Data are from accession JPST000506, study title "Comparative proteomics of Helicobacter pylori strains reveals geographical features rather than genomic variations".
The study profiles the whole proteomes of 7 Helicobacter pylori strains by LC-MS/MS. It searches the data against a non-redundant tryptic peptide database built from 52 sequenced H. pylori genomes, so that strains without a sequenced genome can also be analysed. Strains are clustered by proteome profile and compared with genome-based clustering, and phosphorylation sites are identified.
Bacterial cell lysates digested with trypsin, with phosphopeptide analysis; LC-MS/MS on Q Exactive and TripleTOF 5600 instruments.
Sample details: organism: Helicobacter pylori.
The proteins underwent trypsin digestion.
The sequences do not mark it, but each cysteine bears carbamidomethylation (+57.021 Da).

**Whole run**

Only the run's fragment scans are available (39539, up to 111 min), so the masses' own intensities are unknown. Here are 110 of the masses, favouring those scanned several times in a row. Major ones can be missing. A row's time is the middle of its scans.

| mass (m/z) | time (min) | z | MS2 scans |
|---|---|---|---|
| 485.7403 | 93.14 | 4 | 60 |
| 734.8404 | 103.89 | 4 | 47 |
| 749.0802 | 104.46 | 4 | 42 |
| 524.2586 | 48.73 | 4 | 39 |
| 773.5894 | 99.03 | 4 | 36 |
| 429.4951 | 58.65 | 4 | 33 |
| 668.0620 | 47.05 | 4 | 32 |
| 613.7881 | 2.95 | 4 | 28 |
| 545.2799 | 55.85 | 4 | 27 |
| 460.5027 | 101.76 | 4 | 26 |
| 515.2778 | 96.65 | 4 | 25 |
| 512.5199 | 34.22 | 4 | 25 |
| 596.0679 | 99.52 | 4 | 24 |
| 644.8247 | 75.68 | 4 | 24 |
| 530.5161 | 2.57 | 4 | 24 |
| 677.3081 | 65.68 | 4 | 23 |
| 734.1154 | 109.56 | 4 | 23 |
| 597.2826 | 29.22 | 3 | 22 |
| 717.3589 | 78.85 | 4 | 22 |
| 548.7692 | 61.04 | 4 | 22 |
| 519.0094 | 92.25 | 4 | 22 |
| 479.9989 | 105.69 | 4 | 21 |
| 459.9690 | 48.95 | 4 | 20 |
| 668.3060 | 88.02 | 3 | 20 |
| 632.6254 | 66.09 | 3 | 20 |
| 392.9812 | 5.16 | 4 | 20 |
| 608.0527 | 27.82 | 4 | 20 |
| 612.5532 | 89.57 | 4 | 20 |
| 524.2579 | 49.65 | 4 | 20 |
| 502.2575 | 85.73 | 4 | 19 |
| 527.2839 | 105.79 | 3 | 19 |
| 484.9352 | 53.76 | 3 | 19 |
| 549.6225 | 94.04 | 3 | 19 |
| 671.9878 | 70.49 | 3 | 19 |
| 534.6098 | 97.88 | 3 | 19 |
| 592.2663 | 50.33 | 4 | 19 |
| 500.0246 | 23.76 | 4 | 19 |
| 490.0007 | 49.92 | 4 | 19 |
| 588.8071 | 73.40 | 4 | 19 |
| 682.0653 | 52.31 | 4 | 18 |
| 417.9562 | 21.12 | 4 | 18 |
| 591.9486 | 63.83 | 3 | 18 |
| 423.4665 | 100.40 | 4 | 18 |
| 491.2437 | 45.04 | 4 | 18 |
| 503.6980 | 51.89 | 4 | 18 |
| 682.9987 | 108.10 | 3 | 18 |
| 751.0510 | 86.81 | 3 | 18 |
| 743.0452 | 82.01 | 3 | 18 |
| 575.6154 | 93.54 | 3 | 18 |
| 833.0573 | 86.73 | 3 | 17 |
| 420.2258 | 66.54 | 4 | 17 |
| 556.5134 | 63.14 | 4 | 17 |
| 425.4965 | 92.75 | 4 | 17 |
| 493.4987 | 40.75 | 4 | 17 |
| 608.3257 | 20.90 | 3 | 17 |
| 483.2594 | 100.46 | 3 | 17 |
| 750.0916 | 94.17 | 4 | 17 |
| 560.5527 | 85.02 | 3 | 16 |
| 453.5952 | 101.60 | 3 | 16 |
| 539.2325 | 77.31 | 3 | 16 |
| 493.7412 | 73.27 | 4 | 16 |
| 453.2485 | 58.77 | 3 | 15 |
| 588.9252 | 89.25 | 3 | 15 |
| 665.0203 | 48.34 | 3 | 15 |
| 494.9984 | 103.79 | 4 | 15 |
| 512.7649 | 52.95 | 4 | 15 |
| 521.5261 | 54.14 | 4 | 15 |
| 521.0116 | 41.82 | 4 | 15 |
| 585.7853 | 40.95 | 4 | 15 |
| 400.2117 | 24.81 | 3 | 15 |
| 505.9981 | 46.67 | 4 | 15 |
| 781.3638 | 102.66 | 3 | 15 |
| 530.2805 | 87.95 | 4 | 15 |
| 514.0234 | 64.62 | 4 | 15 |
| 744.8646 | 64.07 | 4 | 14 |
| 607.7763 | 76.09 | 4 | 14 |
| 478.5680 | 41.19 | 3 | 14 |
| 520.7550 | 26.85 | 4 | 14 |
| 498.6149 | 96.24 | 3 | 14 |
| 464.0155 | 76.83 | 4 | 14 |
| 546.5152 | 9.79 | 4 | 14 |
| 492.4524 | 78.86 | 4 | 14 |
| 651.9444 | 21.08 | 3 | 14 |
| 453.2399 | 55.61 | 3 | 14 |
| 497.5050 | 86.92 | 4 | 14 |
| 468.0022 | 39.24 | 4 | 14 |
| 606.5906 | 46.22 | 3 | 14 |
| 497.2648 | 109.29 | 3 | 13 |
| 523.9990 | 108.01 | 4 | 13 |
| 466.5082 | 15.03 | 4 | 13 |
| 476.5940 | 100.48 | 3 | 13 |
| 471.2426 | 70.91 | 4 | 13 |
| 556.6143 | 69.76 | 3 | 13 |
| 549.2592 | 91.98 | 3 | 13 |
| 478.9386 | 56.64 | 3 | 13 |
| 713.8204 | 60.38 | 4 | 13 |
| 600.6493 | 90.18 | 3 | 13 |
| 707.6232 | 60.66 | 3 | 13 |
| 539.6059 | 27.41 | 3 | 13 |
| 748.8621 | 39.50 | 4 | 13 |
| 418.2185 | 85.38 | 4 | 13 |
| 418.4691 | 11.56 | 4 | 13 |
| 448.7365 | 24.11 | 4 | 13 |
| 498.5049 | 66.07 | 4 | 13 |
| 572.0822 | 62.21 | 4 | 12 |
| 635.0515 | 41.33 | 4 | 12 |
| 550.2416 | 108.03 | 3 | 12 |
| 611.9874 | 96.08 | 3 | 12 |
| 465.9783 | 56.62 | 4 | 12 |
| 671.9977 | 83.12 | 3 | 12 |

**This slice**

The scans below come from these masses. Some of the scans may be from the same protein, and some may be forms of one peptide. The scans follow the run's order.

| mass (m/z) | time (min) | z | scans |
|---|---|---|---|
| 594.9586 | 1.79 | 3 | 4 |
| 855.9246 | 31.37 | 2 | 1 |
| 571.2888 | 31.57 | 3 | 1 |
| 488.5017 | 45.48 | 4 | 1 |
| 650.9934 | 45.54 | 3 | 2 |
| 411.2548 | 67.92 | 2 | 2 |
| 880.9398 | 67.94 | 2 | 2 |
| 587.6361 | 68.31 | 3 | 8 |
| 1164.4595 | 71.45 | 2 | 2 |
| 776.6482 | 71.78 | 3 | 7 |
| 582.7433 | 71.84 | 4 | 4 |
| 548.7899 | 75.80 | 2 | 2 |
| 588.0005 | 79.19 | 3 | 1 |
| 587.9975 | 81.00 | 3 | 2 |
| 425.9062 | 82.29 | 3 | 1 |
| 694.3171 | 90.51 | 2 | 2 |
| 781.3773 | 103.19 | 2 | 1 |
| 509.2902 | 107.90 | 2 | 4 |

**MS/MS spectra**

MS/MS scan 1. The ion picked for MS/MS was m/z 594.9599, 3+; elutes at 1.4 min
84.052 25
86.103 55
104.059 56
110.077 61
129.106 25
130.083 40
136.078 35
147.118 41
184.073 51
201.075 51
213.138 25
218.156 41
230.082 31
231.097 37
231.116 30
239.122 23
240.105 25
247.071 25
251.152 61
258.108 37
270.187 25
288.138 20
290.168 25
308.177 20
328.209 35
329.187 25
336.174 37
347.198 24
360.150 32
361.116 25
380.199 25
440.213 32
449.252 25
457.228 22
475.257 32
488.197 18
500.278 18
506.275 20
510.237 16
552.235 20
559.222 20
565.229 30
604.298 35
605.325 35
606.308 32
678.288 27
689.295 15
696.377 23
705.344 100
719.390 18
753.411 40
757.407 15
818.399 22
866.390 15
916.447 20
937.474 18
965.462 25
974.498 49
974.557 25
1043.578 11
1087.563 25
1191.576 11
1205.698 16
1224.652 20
Matched peaks:
* 147.12 = y1+
* 218.16 = y2+
* 475.26 = y4+
* 604.30 = y5+
* 705.34 = y6+
* 818.40 = y7+
* 974.50 = y9+
* 1087.56 = y10+
* 1224.65 = y11+
* 247.07 = b2+
* 361.12 = b3+
* 559.22 = b5+
* 866.39 = b8+
* 965.46 = b9+
* 129.11 = y1-H2O+
* 130.08 = y1-NH3+
* 329.19 = y3-NH3+
* 457.23 = y4-H2O+
* 678.29 = b6-H2O+
* 937.47 = a9+
* 270.19 = internal LGV
* 308.18 = internal HLG
* 336.17 = internal PTH
* 449.25 = internal PTHL
* 488.20 = internal TEEQ
* 506.28 = internal PTHLG
First choice: MDNPTHLGVITEEQAK, confident
Source protein: Nitrogen fixation protein NifU (AA973_01090, A0A1A9H9P8)

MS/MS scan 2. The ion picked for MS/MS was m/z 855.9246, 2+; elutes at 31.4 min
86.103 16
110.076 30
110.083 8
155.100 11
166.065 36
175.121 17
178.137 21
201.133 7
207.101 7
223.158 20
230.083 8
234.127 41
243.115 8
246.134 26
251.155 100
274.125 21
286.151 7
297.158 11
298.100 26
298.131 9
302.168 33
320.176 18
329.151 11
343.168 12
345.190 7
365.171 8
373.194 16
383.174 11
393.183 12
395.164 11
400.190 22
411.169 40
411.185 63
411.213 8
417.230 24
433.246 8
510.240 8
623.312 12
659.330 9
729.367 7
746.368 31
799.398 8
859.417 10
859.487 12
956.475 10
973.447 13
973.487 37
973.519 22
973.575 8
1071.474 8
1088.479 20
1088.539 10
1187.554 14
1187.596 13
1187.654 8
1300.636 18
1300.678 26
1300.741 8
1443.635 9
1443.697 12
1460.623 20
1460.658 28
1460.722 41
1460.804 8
Matched peaks:
* 175.12 = y1+
* 417.23 = y3+
* 659.33 = y5+
* 746.37 = y6+
* 859.49 = y7+
* 973.52 = y8+
* 1088.54 = y9+
* 1187.60 = y10+
* 1300.68 = y11+
* 1460.72 = y12+
* 799.40 = y13++
* 251.16 = b2+
* 411.19 = b3+
* 623.31 = b5+
* 286.15 = y2-NH3+
* 400.19 = y3-NH3+
* 729.37 = y6-NH3+
* 956.48 = y8-NH3+
* 1071.47 = y9-NH3+
* 1443.70 = y12-NH3+
* 393.18 = b3-H2O+
* 223.16 = a2+
* 383.17 = a3+
* 230.08 = internal DN
* 243.12 = internal NQ
* 274.13 = internal CL
* 298.10 = internal HC
* 329.15 = internal VDN
* 343.17 = internal DNL
* 373.19 = internal CLV
First choice: IHCLVDNLSLENQR, confident
Source protein: Glycosyltransferase family 8 protein (HG562_00745, A0AAE7P5T4)

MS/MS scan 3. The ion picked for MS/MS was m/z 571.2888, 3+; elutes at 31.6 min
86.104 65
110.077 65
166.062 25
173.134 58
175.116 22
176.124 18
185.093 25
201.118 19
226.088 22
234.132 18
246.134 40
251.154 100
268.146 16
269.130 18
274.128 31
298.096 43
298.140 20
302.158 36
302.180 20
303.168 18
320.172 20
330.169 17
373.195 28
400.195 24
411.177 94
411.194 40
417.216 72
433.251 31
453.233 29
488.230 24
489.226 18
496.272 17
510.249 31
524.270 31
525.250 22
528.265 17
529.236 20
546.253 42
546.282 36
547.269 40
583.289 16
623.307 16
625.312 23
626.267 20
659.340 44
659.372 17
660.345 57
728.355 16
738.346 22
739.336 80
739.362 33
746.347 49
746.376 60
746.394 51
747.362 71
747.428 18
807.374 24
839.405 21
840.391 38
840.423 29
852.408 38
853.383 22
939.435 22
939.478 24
Matched peaks:
* 175.12 = y1+
* 303.17 = y2+
* 417.22 = y3+
* 546.25 = y4+
* 659.34 = y5+
* 330.17 = y5++
* 746.38 = y6+
* 251.15 = b2+
* 411.18 = b3+
* 524.27 = b4+
* 623.31 = b5+
* 738.35 = b6+
* 852.41 = b7+
* 583.29 = b10++
* 400.20 = y3-NH3+
* 528.27 = y4-H2O+
* 529.24 = y4-NH3+
* 728.36 = y6-H2O+
* 496.27 = a4+
* 510.25 = internal HCLV
* 660.35 = y5+ iso1
* 739.36 = b6+ iso1
First choice: IHCLVDNLSLENQR at M+1, probable; or IHCLVDN(+0.98)LSLENQR, unlikely
Either deamidation, or the instrument picked a heavier isotope.
Source protein: Glycosyltransferase family 8 protein (HG562_00745, A0AAE7P5T4)

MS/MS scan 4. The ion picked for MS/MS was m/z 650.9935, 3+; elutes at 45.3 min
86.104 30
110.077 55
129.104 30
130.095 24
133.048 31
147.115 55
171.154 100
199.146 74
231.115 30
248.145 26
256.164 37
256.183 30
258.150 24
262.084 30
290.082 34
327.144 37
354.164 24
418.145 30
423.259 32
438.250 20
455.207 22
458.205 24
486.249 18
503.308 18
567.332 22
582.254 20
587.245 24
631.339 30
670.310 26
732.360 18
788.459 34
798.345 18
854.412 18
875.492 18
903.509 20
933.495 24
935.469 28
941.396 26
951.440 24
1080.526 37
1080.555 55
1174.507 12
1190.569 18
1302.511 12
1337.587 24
Matched peaks:
* 147.12 = y1+
* 423.26 = y3+
* 631.34 = y5+
* 933.50 = y8+
* 1080.56 = y9+
* 199.15 = b2+
* 256.16 = b3+
* 129.10 = y1-H2O+
* 1190.57 = y10-H2O+
* 854.41 = b8-NH3+
* 171.15 = a2+
* 418.15 = internal CEQ
* 133.05 = C(cam) immonium
First choice: VVGVVCEQFSNTHAYLK, probable
Source protein: a variant or close relative of Alanine--tRNA ligase (alaS, Q9ZJY5)

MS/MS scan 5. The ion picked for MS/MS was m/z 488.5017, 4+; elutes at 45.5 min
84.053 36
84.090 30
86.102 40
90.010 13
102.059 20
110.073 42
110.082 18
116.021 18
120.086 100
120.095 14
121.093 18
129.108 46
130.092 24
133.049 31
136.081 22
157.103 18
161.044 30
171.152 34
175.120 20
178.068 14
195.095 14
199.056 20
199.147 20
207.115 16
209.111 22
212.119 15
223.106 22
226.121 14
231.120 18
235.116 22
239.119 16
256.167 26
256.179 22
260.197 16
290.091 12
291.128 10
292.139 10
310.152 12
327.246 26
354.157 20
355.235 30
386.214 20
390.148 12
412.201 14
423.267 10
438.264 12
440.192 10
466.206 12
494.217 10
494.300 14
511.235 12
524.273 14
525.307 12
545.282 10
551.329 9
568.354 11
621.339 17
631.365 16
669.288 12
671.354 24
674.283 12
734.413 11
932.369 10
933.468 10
The same neutral mass as scan 4, at another charge and at about the same time. Shared peaks include that scan's b2+, b3+ and y3+.
Matched peaks:
* 260.20 = y2+
* 423.27 = y3+
* 494.30 = y4+
* 631.37 = y5+
* 933.47 = y8+
* 199.15 = b2+
* 256.17 = b3+
* 355.24 = b4+
* 171.15 = a2+
* 327.25 = a4+
* 110.07 = H immonium
First choice: VVGVVCEQFSNTHAYLK, confident
Source protein: a variant or close relative of Alanine--tRNA ligase (alaS, Q9ZJY5)

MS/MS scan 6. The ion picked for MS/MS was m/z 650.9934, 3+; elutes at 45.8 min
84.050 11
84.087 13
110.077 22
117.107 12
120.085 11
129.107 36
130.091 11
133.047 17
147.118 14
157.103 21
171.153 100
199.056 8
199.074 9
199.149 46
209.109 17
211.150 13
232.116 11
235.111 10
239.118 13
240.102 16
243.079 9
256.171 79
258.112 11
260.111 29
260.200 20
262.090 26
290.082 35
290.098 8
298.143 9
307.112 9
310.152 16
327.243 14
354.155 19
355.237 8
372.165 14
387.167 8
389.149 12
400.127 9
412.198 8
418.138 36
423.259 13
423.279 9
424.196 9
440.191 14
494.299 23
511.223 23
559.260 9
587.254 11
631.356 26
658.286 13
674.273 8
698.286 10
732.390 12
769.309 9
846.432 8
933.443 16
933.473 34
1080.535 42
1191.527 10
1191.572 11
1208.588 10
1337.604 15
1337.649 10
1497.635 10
Same precursor as scan 4. Shared peaks include that scan's b2+, b3+, y1+, y3+ and y9+.
Matched peaks:
* 147.12 = y1+
* 260.20 = y2+
* 423.26 = y3+
* 494.30 = y4+
* 631.36 = y5+
* 732.39 = y6+
* 846.43 = y7+
* 933.47 = y8+
* 1080.54 = y9+
* 1208.59 = y10+
* 1337.65 = y11+
* 1497.64 = y12+
* 199.15 = b2+
* 256.17 = b3+
* 355.24 = b4+
* 130.09 = y1-NH3+
* 1191.57 = y10-NH3+
* 171.15 = a2+
* 327.24 = a4+
* 232.12 = internal VC-CO
* 235.11 = internal FS
* 239.12 = internal TH
* 240.10 = internal EQ-H2O
* 258.11 = internal EQ
* 260.11 = internal VC
* 262.09 = internal CE-CO
* 290.08 = internal CE
* 310.15 = internal THA
* 372.17 = internal HAY
* 389.15 = internal VCE
* 400.13 = internal CEQ-H2O
* 418.14 = internal CEQ
* 424.20 = internal NTHA
* 440.19 = internal SNTH
First choice: VVGVVCEQFSNTHAYLK, confident
Source protein: a variant or close relative of Alanine--tRNA ligase (alaS, Q9ZJY5)

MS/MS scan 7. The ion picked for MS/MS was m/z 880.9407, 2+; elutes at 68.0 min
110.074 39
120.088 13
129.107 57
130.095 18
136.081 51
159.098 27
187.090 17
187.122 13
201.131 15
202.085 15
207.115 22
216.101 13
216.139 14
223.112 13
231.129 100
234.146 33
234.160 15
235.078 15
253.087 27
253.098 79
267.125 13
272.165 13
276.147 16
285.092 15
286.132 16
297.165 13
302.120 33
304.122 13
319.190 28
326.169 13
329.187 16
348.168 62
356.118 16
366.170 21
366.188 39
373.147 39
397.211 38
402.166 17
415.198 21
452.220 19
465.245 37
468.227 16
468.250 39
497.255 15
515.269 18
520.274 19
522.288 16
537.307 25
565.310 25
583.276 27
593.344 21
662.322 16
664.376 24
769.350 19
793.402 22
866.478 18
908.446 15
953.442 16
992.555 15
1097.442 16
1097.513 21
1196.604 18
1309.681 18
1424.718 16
Matched peaks:
* 234.15 = y2+
* 397.21 = y3+
* 468.25 = y4+
* 583.28 = y5+
* 769.35 = y6+
* 1097.51 = y10+
* 1196.60 = y11+
* 1309.68 = y12+
* 1424.72 = y13+
* 452.22 = b4+
* 565.31 = b5+
* 664.38 = b6+
* 992.56 = b10+
* 216.14 = y2-H2O+
* 468.23 = y8-H2O++
* 319.19 = b3-H2O+
* 216.10 = internal GSA
* 272.17 = internal SAL
* 329.19 = internal GSAL
* 373.15 = internal WDA
* 415.20 = internal LWD
* 465.25 = internal HDLV
* 110.07 = H immonium
First choice: AKHDLVGSALWDAYSK, confident
Source protein: Nitrogen fixation protein NifU (AA973_01090, A0A1A9H9P8)

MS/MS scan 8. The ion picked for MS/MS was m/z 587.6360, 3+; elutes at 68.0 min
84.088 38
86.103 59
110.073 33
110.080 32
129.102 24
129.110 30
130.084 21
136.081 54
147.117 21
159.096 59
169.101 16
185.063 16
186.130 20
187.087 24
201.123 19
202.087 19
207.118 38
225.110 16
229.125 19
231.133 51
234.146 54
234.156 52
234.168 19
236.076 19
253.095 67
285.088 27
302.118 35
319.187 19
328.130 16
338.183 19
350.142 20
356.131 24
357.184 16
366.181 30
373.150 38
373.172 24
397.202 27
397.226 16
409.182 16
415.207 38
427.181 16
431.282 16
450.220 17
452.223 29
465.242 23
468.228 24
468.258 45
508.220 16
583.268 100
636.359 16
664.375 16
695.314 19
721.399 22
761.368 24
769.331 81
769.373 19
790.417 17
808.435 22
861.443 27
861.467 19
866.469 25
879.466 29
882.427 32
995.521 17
The same neutral mass as scan 7, in a different charge state and at about the same time. Shared peaks include scan 7's b4+, b6+, y2+, y3+, y4+ and y5+.
Matched peaks:
* 147.12 = y1+
* 234.15 = y2+
* 397.20 = y3+
* 468.26 = y4+
* 583.27 = y5+
* 769.33 = y6+
* 882.43 = y7+
* 169.10 = b3++
* 452.22 = b4+
* 664.38 = b6+
* 721.40 = b7+
* 808.44 = b8+
* 879.47 = b9+
* 129.10 = y1-H2O+
* 130.08 = y1-NH3+
* 450.22 = y4-H2O+
* 468.23 = y8-H2O++
* 319.19 = b3-H2O+
* 790.42 = b8-H2O+
* 861.47 = b9-H2O+
* 366.18 = internal HDL
* 373.15 = internal WDA
* 465.24 = internal HDLV
* 110.07 = H immonium
First choice: AKHDLVGSALWDAYSK, confident
Source protein: Nitrogen fixation protein NifU (AA973_01090, A0A1A9H9P8)

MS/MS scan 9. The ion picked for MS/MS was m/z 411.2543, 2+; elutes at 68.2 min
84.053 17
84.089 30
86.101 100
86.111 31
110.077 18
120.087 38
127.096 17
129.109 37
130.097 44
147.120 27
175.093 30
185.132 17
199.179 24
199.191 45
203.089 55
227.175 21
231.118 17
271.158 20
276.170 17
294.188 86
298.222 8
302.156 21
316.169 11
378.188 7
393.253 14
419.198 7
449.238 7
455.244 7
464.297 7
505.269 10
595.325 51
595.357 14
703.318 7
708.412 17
Matched peaks:
* 294.19 = y2+
* 393.25 = y3+
* 595.33 = y5+
* 708.41 = y6+
* 227.18 = b2+
* 298.22 = b3+
* 276.17 = y2-H2O+
* 199.18 = a2+
* 302.16 = internal AMV
* 316.17 = internal LAM
* 378.19 = internal MVF
First choice: LLAMVFK, confident
Source protein: a variant or close relative of Alanine--tRNA ligase (alaS, Q9ZJY5)

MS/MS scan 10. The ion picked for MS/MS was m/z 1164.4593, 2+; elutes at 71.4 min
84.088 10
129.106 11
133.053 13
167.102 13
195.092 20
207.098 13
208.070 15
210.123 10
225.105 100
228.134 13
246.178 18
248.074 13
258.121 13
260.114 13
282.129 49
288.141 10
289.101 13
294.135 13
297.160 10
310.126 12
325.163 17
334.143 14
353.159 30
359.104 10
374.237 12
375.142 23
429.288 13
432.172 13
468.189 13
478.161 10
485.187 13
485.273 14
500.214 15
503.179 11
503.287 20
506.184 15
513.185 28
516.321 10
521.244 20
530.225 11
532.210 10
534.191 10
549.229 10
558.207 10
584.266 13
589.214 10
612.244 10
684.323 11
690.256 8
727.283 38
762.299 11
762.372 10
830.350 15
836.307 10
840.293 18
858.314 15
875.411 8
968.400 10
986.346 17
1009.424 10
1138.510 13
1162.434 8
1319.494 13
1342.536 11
Matched peaks:
* 246.18 = y2+
* 374.24 = y3+
* 503.29 = y4+
* 762.37 = y6+
* 1009.42 = y8+
* 1138.51 = y9+
* 1342.54 = y11+
* 225.11 = b2+
* 282.13 = b3+
* 353.16 = b4+
* 513.19 = b5+
* 612.24 = b6+
* 727.28 = b7+
* 858.31 = b8+
* 986.35 = b9+
* 1319.49 = b12+
* 485.27 = y4-H2O+
* 840.29 = b8-H2O+
* 968.40 = b9-H2O+
* 325.16 = a4+
* 485.19 = a5+
* 228.13 = internal QV
First choice: SHGACVDMQGFESCMQEQVK, confident
Source protein: a variant or close relative of Alanine--tRNA ligase (alaS, Q9ZJY5)

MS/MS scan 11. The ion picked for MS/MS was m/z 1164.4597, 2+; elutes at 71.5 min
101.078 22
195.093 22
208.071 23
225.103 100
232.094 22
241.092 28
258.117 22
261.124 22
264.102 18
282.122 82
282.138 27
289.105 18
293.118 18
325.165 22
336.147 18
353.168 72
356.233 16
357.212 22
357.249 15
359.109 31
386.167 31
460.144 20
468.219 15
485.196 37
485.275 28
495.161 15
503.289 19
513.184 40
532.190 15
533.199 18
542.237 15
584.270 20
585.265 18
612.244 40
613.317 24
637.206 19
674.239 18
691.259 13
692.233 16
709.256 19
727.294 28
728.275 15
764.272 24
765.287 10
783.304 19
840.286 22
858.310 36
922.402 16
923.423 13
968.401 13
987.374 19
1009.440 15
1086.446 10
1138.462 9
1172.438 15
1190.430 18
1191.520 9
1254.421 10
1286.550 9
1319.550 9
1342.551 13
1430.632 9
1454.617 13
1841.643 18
The same precursor as scan 10 and at about the same time. The peaks in common include scan 10's b4+, b5+, b6+, b7+, b8+, y4+, y8+ and y11+.
Matched peaks:
* 503.29 = y4+
* 922.40 = y7+
* 1009.44 = y8+
* 1138.46 = y9+
* 1342.55 = y11+
* 225.10 = b2+
* 282.12 = b3+
* 353.17 = b4+
* 513.18 = b5+
* 612.24 = b6+
* 727.29 = b7+
* 858.31 = b8+
* 1190.43 = b11+
* 1319.55 = b12+
* 356.23 = y3-H2O+
* 357.21 = y3-NH3+
* 485.28 = y4-H2O+
* 613.32 = y5-H2O+
* 264.10 = b3-H2O+
* 495.16 = b5-H2O+
* 709.26 = b7-H2O+
* 840.29 = b8-H2O+
* 968.40 = b9-H2O+
* 1172.44 = b11-H2O+
* 325.17 = a4+
* 485.20 = a5+
* 386.17 = internal QEQ
First choice: SHGACVDMQGFESCMQEQVK, confident
Source protein: a variant or close relative of Alanine--tRNA ligase (alaS, Q9ZJY5)

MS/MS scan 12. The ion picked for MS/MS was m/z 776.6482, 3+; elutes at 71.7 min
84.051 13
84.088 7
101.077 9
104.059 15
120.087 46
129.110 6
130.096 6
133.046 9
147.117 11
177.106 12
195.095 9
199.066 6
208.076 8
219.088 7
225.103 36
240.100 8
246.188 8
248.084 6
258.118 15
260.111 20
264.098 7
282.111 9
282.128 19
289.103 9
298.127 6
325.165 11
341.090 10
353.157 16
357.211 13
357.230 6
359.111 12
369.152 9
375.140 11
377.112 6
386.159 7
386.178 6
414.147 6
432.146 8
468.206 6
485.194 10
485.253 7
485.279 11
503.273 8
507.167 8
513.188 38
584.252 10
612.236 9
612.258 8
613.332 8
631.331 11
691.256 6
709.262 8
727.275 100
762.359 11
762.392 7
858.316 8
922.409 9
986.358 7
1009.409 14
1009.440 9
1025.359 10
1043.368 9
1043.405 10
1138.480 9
The same neutral mass as scan 11, at another charge and at about the same time. Recurring here: that scan's b2+, b3+, b5+, b6+, b8+, y7+, y8+ and y9+.
Matched peaks:
* 147.12 = y1+
* 246.19 = y2+
* 503.27 = y4+
* 631.33 = y5+
* 762.39 = y6+
* 922.41 = y7+
* 1009.44 = y8+
* 1138.48 = y9+
* 225.10 = b2+
* 282.13 = b3+
* 353.16 = b4+
* 513.19 = b5+
* 612.26 = b6+
* 727.28 = b7+
* 858.32 = b8+
* 986.36 = b9+
* 1043.41 = b10+
* 357.21 = y3-NH3+
* 485.28 = y4-H2O+
* 613.33 = y5-H2O+
* 248.08 = b5-H2O++
* 709.26 = b7-H2O+
* 485.19 = b9-NH3++
* 1025.36 = b10-H2O+
* 325.17 = a4+
* 260.11 = internal CV
* 375.14 = internal CVD
* 377.11 = internal ESC
* 507.17 = internal SCMQ
* 133.05 = C(cam) immonium
First choice: SHGACVDMQGFESCMQEQVK, confident
Source protein: a variant or close relative of Alanine--tRNA ligase (alaS, Q9ZJY5)

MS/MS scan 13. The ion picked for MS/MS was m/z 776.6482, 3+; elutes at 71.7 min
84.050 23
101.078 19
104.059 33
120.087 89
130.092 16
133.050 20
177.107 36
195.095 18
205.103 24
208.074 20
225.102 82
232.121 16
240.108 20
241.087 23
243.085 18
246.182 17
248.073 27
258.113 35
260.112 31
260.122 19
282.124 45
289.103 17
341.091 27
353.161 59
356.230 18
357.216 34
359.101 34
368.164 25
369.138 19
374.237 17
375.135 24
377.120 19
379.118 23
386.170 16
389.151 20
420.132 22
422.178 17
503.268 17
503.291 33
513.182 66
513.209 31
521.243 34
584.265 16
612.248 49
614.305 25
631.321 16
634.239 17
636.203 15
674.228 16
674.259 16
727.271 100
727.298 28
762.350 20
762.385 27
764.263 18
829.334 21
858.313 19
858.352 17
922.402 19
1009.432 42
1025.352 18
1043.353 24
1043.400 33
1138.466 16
The same precursor as scan 12 and at about the same time. Recurring here: that scan's b8+, b10+, y2+, y5+, y6+, y7+, y8+ and y9+.
Matched peaks:
* 246.18 = y2+
* 374.24 = y3+
* 503.29 = y4+
* 631.32 = y5+
* 762.39 = y6+
* 922.40 = y7+
* 1009.43 = y8+
* 1138.47 = y9+
* 225.10 = b2+
* 282.12 = b3+
* 353.16 = b4+
* 513.18 = b5+
* 612.25 = b6+
* 727.27 = b7+
* 858.31 = b8+
* 1043.40 = b10+
* 356.23 = y3-H2O+
* 357.22 = y3-NH3+
* 614.31 = y5-NH3+
* 727.30 = y12-NH3++
* 1025.35 = b10-H2O+
* 513.21 = b10-H2O++
* 375.14 = internal CVD
* 389.15 = internal MQE
* 420.13 = internal CMQ
First choice: SHGACVDMQGFESCMQEQVK, confident
Source protein: a variant or close relative of Alanine--tRNA ligase (alaS, Q9ZJY5)

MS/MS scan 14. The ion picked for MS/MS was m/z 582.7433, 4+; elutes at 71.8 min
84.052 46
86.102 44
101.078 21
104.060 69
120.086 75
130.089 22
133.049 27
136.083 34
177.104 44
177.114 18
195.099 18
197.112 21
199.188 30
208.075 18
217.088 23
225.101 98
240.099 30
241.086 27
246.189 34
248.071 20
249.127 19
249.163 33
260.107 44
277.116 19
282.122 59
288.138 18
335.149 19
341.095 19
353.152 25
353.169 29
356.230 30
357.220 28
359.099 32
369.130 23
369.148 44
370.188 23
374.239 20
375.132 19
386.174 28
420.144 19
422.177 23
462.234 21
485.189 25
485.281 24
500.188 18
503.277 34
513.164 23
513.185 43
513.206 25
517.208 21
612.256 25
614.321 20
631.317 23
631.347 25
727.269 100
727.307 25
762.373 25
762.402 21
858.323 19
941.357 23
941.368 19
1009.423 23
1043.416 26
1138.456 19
Same neutral mass as scan 12, at another charge and at about the same time. Shared peaks include that scan's b7+, b8+, b10+, y2+, y4+, y5+, y8+ and y9+.
Matched peaks:
* 246.19 = y2+
* 374.24 = y3+
* 503.28 = y4+
* 631.35 = y5+
* 762.37 = y6+
* 1009.42 = y8+
* 1138.46 = y9+
* 225.10 = b2+
* 282.12 = b3+
* 353.15 = b4+
* 513.19 = b5+
* 612.26 = b6+
* 727.27 = b7+
* 858.32 = b8+
* 1043.42 = b10+
* 130.09 = y1-NH3+
* 356.23 = y3-H2O+
* 357.22 = y3-NH3+
* 485.28 = y4-H2O+
* 614.32 = y5-NH3+
* 727.31 = y12-NH3++
* 335.15 = b4-H2O+
* 485.19 = b9-NH3++
* 513.21 = b10-H2O++
* 375.13 = internal CVD
* 517.21 = internal MQEQ
First choice: SHGACVDMQGFESCMQEQVK, confident
Source protein: a variant or close relative of Alanine--tRNA ligase (alaS, Q9ZJY5)

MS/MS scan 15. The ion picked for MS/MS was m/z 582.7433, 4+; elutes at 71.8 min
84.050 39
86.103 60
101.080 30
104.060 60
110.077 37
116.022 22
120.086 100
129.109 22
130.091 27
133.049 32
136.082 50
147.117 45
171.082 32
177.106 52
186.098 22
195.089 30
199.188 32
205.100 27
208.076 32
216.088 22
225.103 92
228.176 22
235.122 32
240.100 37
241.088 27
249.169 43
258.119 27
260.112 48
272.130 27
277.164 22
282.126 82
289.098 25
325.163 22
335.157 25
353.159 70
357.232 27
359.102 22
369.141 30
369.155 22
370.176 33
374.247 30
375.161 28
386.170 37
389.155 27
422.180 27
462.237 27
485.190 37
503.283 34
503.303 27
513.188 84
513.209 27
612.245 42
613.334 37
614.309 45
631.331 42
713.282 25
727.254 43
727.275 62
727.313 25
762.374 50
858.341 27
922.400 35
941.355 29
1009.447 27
Same precursor as scan 14 and at about the same time. The peaks in common include that scan's b5+, b6+, b7+, b8+, y3+, y4+, y5+ and y6+.
Matched peaks:
* 147.12 = y1+
* 374.25 = y3+
* 503.28 = y4+
* 631.33 = y5+
* 762.37 = y6+
* 922.40 = y7+
* 1009.45 = y8+
* 225.10 = b2+
* 282.13 = b3+
* 353.16 = b4+
* 513.19 = b5+
* 612.25 = b6+
* 727.28 = b7+
* 858.34 = b8+
* 130.09 = y1-NH3+
* 613.33 = y5-H2O+
* 614.31 = y5-NH3+
* 727.31 = y12-NH3++
* 335.16 = b4-H2O+
* 485.19 = b9-NH3++
* 513.21 = b10-H2O++
* 325.16 = a4+
* 289.10 = internal GAC
* 386.17 = internal QEQ
* 389.16 = internal MQE
First choice: SHGACVDMQGFESCMQEQVK, confident
Source protein: a variant or close relative of Alanine--tRNA ligase (alaS, Q9ZJY5)

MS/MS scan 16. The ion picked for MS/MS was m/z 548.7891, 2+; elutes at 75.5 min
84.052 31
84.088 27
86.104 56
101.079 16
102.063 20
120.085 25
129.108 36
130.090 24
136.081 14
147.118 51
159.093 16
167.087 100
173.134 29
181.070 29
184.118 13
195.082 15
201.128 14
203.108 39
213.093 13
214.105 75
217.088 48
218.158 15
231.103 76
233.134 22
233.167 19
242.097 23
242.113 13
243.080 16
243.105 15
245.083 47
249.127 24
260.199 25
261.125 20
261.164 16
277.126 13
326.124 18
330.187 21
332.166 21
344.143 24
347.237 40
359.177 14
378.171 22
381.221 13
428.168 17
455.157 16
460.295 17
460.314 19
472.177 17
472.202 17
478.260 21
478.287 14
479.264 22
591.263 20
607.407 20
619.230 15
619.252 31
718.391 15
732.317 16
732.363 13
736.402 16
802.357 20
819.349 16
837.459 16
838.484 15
Matched peaks:
* 147.12 = y1+
* 260.20 = y2+
* 347.24 = y3+
* 460.31 = y4+
* 607.41 = y5+
* 736.40 = y6+
* 837.46 = y7+
* 130.09 = y1-NH3+
* 718.39 = y6-H2O+
* 242.10 = b2-H2O+
* 243.08 = b2-NH3+
* 344.14 = b3-NH3+
* 472.18 = b4-H2O+
* 619.25 = b5-H2O+
* 732.32 = b6-H2O+
* 819.35 = b7-H2O+
* 378.17 = internal TEF
First choice: QMTEFLSLK, confident
Source protein: Glycosyltransferase family 8 protein (HG562_00745, A0AAE7P5T4)

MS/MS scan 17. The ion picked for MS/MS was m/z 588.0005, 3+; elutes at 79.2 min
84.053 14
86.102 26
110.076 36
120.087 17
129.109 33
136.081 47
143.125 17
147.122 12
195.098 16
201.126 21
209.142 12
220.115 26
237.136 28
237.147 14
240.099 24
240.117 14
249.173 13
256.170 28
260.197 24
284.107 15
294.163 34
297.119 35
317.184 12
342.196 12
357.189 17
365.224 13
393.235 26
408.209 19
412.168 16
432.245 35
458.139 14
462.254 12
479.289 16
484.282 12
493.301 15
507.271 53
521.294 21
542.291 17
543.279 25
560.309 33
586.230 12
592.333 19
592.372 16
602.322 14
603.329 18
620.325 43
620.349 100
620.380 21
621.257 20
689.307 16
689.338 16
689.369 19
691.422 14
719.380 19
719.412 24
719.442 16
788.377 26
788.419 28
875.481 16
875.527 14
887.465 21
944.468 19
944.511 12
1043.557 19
Matched peaks:
* 260.20 = y2+
* 432.25 = y4+
* 560.31 = y5+
* 689.34 = y6+
* 788.42 = y7+
* 887.47 = y8+
* 944.51 = y9+
* 1043.56 = y10+
* 521.29 = b5+
* 620.35 = b6+
* 719.41 = b7+
* 875.53 = b9+
* 542.29 = y5-H2O+
* 543.28 = y5-NH3+
* 602.32 = b6-H2O+
* 603.33 = b6-NH3+
* 479.29 = b10-NH3++
* 691.42 = a7+
* 256.17 = internal VVG
First choice: IHGVNVVVGVVEQGDIK, confident
Source protein: a variant or close relative of Alanine--tRNA ligase (alaS, Q9ZJY5)

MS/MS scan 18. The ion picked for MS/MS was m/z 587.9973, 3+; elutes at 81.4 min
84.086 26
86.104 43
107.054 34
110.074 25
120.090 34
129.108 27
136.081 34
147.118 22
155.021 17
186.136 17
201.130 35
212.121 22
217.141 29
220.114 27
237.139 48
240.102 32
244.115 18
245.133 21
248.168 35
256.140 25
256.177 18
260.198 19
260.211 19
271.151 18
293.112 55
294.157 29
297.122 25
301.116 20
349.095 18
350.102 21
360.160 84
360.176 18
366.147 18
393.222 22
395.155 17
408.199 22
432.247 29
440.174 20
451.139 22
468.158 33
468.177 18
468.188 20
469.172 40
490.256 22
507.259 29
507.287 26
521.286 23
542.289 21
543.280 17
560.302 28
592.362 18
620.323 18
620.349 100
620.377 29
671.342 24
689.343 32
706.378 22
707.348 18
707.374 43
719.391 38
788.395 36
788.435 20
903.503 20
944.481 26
The same precursor as scan 17, but 2 min later. Recurring here: scan 17's b5+, b6+, y2+, y4+, y5+ and y6+.
Matched peaks:
* 147.12 = y1+
* 260.20 = y2+
* 432.25 = y4+
* 560.30 = y5+
* 689.34 = y6+
* 788.40 = y7+
* 944.48 = y9+
* 521.29 = b5+
* 620.35 = b6+
* 542.29 = y5-H2O+
* 543.28 = y5-NH3+
* 671.34 = y6-H2O+
* 719.39 = y14-NH3++
* 592.36 = a6+
* 294.16 = internal HGV
* 301.12 = internal QGD
* 408.20 = internal HGVN
First choice: IHGVNVVVGVVEQGDIK, confident
Source protein: a variant or close relative of Alanine--tRNA ligase (alaS, Q9ZJY5)

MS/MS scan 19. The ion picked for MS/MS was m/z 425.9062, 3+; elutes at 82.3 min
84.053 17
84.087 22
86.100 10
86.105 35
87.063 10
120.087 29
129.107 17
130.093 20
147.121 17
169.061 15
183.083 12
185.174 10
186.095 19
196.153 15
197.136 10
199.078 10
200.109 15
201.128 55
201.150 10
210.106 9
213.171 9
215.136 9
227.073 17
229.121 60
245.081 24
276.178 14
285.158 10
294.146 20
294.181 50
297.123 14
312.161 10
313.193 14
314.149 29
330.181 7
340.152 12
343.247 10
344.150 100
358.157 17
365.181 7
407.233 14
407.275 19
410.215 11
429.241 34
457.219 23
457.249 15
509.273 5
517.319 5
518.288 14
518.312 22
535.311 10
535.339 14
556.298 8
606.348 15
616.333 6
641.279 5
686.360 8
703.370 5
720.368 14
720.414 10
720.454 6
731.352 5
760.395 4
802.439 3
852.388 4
Matched peaks:
* 294.18 = y2+
* 407.28 = y3+
* 535.31 = y4+
* 606.35 = y5+
* 720.41 = y6+
* 229.12 = b2+
* 344.15 = b3+
* 457.22 = b4+
* 556.30 = b5+
* 517.32 = y4-H2O+
* 518.29 = y4-NH3+
* 703.37 = y6-NH3+
* 802.44 = y7-NH3+
* 852.39 = b8-NH3+
* 201.13 = a2+
* 429.24 = a4+
* 285.16 = internal VNA
* 314.15 = internal NAQ
* 340.15 = internal EDL-H2O
* 358.16 = internal EDL
First choice: VEDLVNAQIFK, confident
Source protein: Alanine--tRNA ligase (alaS, Q9ZJY5)

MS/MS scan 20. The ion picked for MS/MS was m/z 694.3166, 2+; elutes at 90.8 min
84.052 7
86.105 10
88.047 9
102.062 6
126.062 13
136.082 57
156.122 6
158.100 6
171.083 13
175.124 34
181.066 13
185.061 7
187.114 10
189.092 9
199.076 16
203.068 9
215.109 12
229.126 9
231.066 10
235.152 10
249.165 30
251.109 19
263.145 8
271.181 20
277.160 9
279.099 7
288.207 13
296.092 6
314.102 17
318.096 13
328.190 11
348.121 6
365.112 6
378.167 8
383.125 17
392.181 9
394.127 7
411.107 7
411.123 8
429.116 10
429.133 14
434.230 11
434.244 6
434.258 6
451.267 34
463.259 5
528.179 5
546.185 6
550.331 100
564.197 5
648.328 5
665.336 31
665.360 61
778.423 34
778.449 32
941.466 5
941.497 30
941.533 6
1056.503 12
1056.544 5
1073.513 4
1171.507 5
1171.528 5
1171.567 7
Matched peaks:
* 175.12 = y1+
* 288.21 = y2+
* 451.27 = y3+
* 550.33 = y4+
* 665.36 = y5+
* 778.45 = y6+
* 941.50 = y7+
* 1056.54 = y8+
* 1171.57 = y9+
* 271.18 = y2-NH3+
* 434.24 = y3-NH3+
* 648.33 = y5-NH3+
* 199.08 = b2-H2O+
* 314.10 = b3-H2O+
* 429.13 = b4-H2O+
* 189.09 = a2+
* 203.07 = internal SD
* 231.07 = internal DD
* 249.17 = internal YI-CO
* 277.16 = internal YI
* 279.10 = internal DY
* 318.10 = internal SDD
* 328.19 = internal IDV
* 378.17 = internal DVY
* 392.18 = internal DYI
* 394.13 = internal DDY
First choice: ESDDYIDVYIR, confident
Source protein: Nitrogen fixation protein NifU (AA973_01090, A0A1A9H9P8)

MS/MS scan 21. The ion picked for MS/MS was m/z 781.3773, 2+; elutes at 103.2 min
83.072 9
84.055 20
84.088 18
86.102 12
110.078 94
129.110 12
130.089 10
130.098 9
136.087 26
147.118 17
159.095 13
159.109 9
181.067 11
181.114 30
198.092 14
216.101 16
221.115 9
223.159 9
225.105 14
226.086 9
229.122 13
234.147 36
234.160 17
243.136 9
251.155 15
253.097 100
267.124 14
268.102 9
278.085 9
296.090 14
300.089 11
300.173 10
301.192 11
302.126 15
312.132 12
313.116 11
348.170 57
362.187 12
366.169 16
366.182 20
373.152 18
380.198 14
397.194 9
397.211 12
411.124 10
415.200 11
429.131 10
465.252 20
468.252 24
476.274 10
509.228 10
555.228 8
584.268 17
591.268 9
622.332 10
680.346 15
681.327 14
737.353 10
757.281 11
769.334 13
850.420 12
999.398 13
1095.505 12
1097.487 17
Relative to scan 7, the neutral mass is about 199.13 Da lighter. The peaks in common include scan 7's y2+, y3+ and y4+. Moved by the same mass: scan 7's b4+ to 253.10 (b2+ here), b5+ to 366.18 (b3+ here), b6+ to 465.25 (b4+ here).
Matched peaks:
* 147.12 = y1+
* 234.15 = y2+
* 397.21 = y3+
* 468.25 = y4+
* 253.10 = b2+
* 366.18 = b3+
* 465.25 = b4+
* 680.35 = b7+
* 130.09 = y1-NH3+
* 348.17 = b3-H2O+
* 225.11 = a2+
* 198.09 = internal GSA-H2O
* 216.10 = internal GSA
* 373.15 = internal WDA
* 415.20 = internal LWD
* 159.10 = W immonium
First choice: HDLVGSALWDAYSK, confident
Source protein: Nitrogen fixation protein NifU (AA973_01090, A0A1A9H9P8)

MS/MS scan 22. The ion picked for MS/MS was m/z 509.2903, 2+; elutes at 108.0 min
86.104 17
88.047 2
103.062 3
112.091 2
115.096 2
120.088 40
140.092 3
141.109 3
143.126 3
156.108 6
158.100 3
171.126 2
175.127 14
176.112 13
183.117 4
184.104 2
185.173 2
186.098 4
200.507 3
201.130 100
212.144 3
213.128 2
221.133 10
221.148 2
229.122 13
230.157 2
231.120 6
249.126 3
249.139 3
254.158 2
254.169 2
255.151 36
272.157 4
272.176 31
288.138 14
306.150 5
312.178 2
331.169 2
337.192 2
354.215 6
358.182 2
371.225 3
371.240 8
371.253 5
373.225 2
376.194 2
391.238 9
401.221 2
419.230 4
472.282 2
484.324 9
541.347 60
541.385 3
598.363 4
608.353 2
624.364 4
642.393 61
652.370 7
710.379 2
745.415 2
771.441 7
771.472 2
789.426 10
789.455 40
Matched peaks:
* 272.18 = y2+
* 371.24 = y3+
* 484.32 = y4+
* 541.35 = y5+
* 642.39 = y6+
* 789.46 = y7+
* 229.12 = b2+
* 376.19 = b3+
* 254.16 = y2-H2O+
* 255.15 = y2-NH3+
* 354.22 = y3-NH3+
* 624.36 = y6-H2O+
* 771.44 = y7-H2O+
* 358.18 = b3-H2O+
* 201.13 = a2+
* 249.13 = internal FT
* 272.16 = internal TGI
* 288.14 = internal FTG-H2O
* 306.15 = internal FTG
* 371.23 = internal TGIV
* 419.23 = internal IFTG
First choice: DIFTGIVPR, confident
Source protein: Alanine--tRNA ligase (alaS, Q9ZJY5)

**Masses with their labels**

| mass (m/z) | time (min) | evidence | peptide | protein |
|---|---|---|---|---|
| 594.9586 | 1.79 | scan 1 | MDNPTHLGVITEEQAK | Nitrogen fixation protein NifU (A0A1A9H9P8) |
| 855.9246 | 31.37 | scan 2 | IHCLVDNLSLENQR | Glycosyltransferase family 8 protein (A0AAE7P5T4) |
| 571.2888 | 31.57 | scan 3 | IHCLVDNLSLENQR at M+1 | Glycosyltransferase family 8 protein (A0AAE7P5T4) |
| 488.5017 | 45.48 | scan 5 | VVGVVCEQFSNTHAYLK | a variant or close relative of alaS |
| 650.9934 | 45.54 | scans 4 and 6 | VVGVVCEQFSNTHAYLK | a variant or close relative of alaS |
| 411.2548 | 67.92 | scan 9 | LLAMVFK | a variant or close relative of alaS |
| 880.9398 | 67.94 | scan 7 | AKHDLVGSALWDAYSK | Nitrogen fixation protein NifU (A0A1A9H9P8) |
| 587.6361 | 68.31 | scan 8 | AKHDLVGSALWDAYSK | Nitrogen fixation protein NifU (A0A1A9H9P8) |
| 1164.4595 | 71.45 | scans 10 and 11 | SHGACVDMQGFESCMQEQVK | a variant or close relative of alaS |
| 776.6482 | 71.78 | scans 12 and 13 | SHGACVDMQGFESCMQEQVK | a variant or close relative of alaS |
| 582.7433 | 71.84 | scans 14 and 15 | SHGACVDMQGFESCMQEQVK | a variant or close relative of alaS |
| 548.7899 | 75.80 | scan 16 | QMTEFLSLK | Glycosyltransferase family 8 protein (A0AAE7P5T4) |
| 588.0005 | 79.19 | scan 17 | IHGVNVVVGVVEQGDIK | a variant or close relative of alaS |
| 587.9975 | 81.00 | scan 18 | IHGVNVVVGVVEQGDIK | a variant or close relative of alaS |
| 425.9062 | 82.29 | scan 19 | VEDLVNAQIFK | alaS |
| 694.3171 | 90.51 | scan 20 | ESDDYIDVYIR | Nitrogen fixation protein NifU (A0A1A9H9P8) |
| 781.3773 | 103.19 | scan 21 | HDLVGSALWDAYSK | Nitrogen fixation protein NifU (A0A1A9H9P8) |
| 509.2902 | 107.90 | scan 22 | DIFTGIVPR | alaS |

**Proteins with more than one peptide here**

- Scans 1, 7, 8, 20 and 21: 4 peptides of Nitrogen fixation protein NifU (AA973_01090, A0A1A9H9P8). These scans cover residues 2-17, 23-38 and 280-290 of its 326 residues.
- Scans 2, 3 and 16: 2 peptides of Glycosyltransferase family 8 protein (HG562_00745, A0AAE7P5T4). These scans cover residues 48-61 and 325-333 of its 373 residues.
- Scans 4, 5, 6, 9, 10, 11, 12, 13, 14, 15, 17, 18, 19 and 22: 6 peptides of Alanine--tRNA ligase (alaS, Q9ZJY5) or of its close relatives.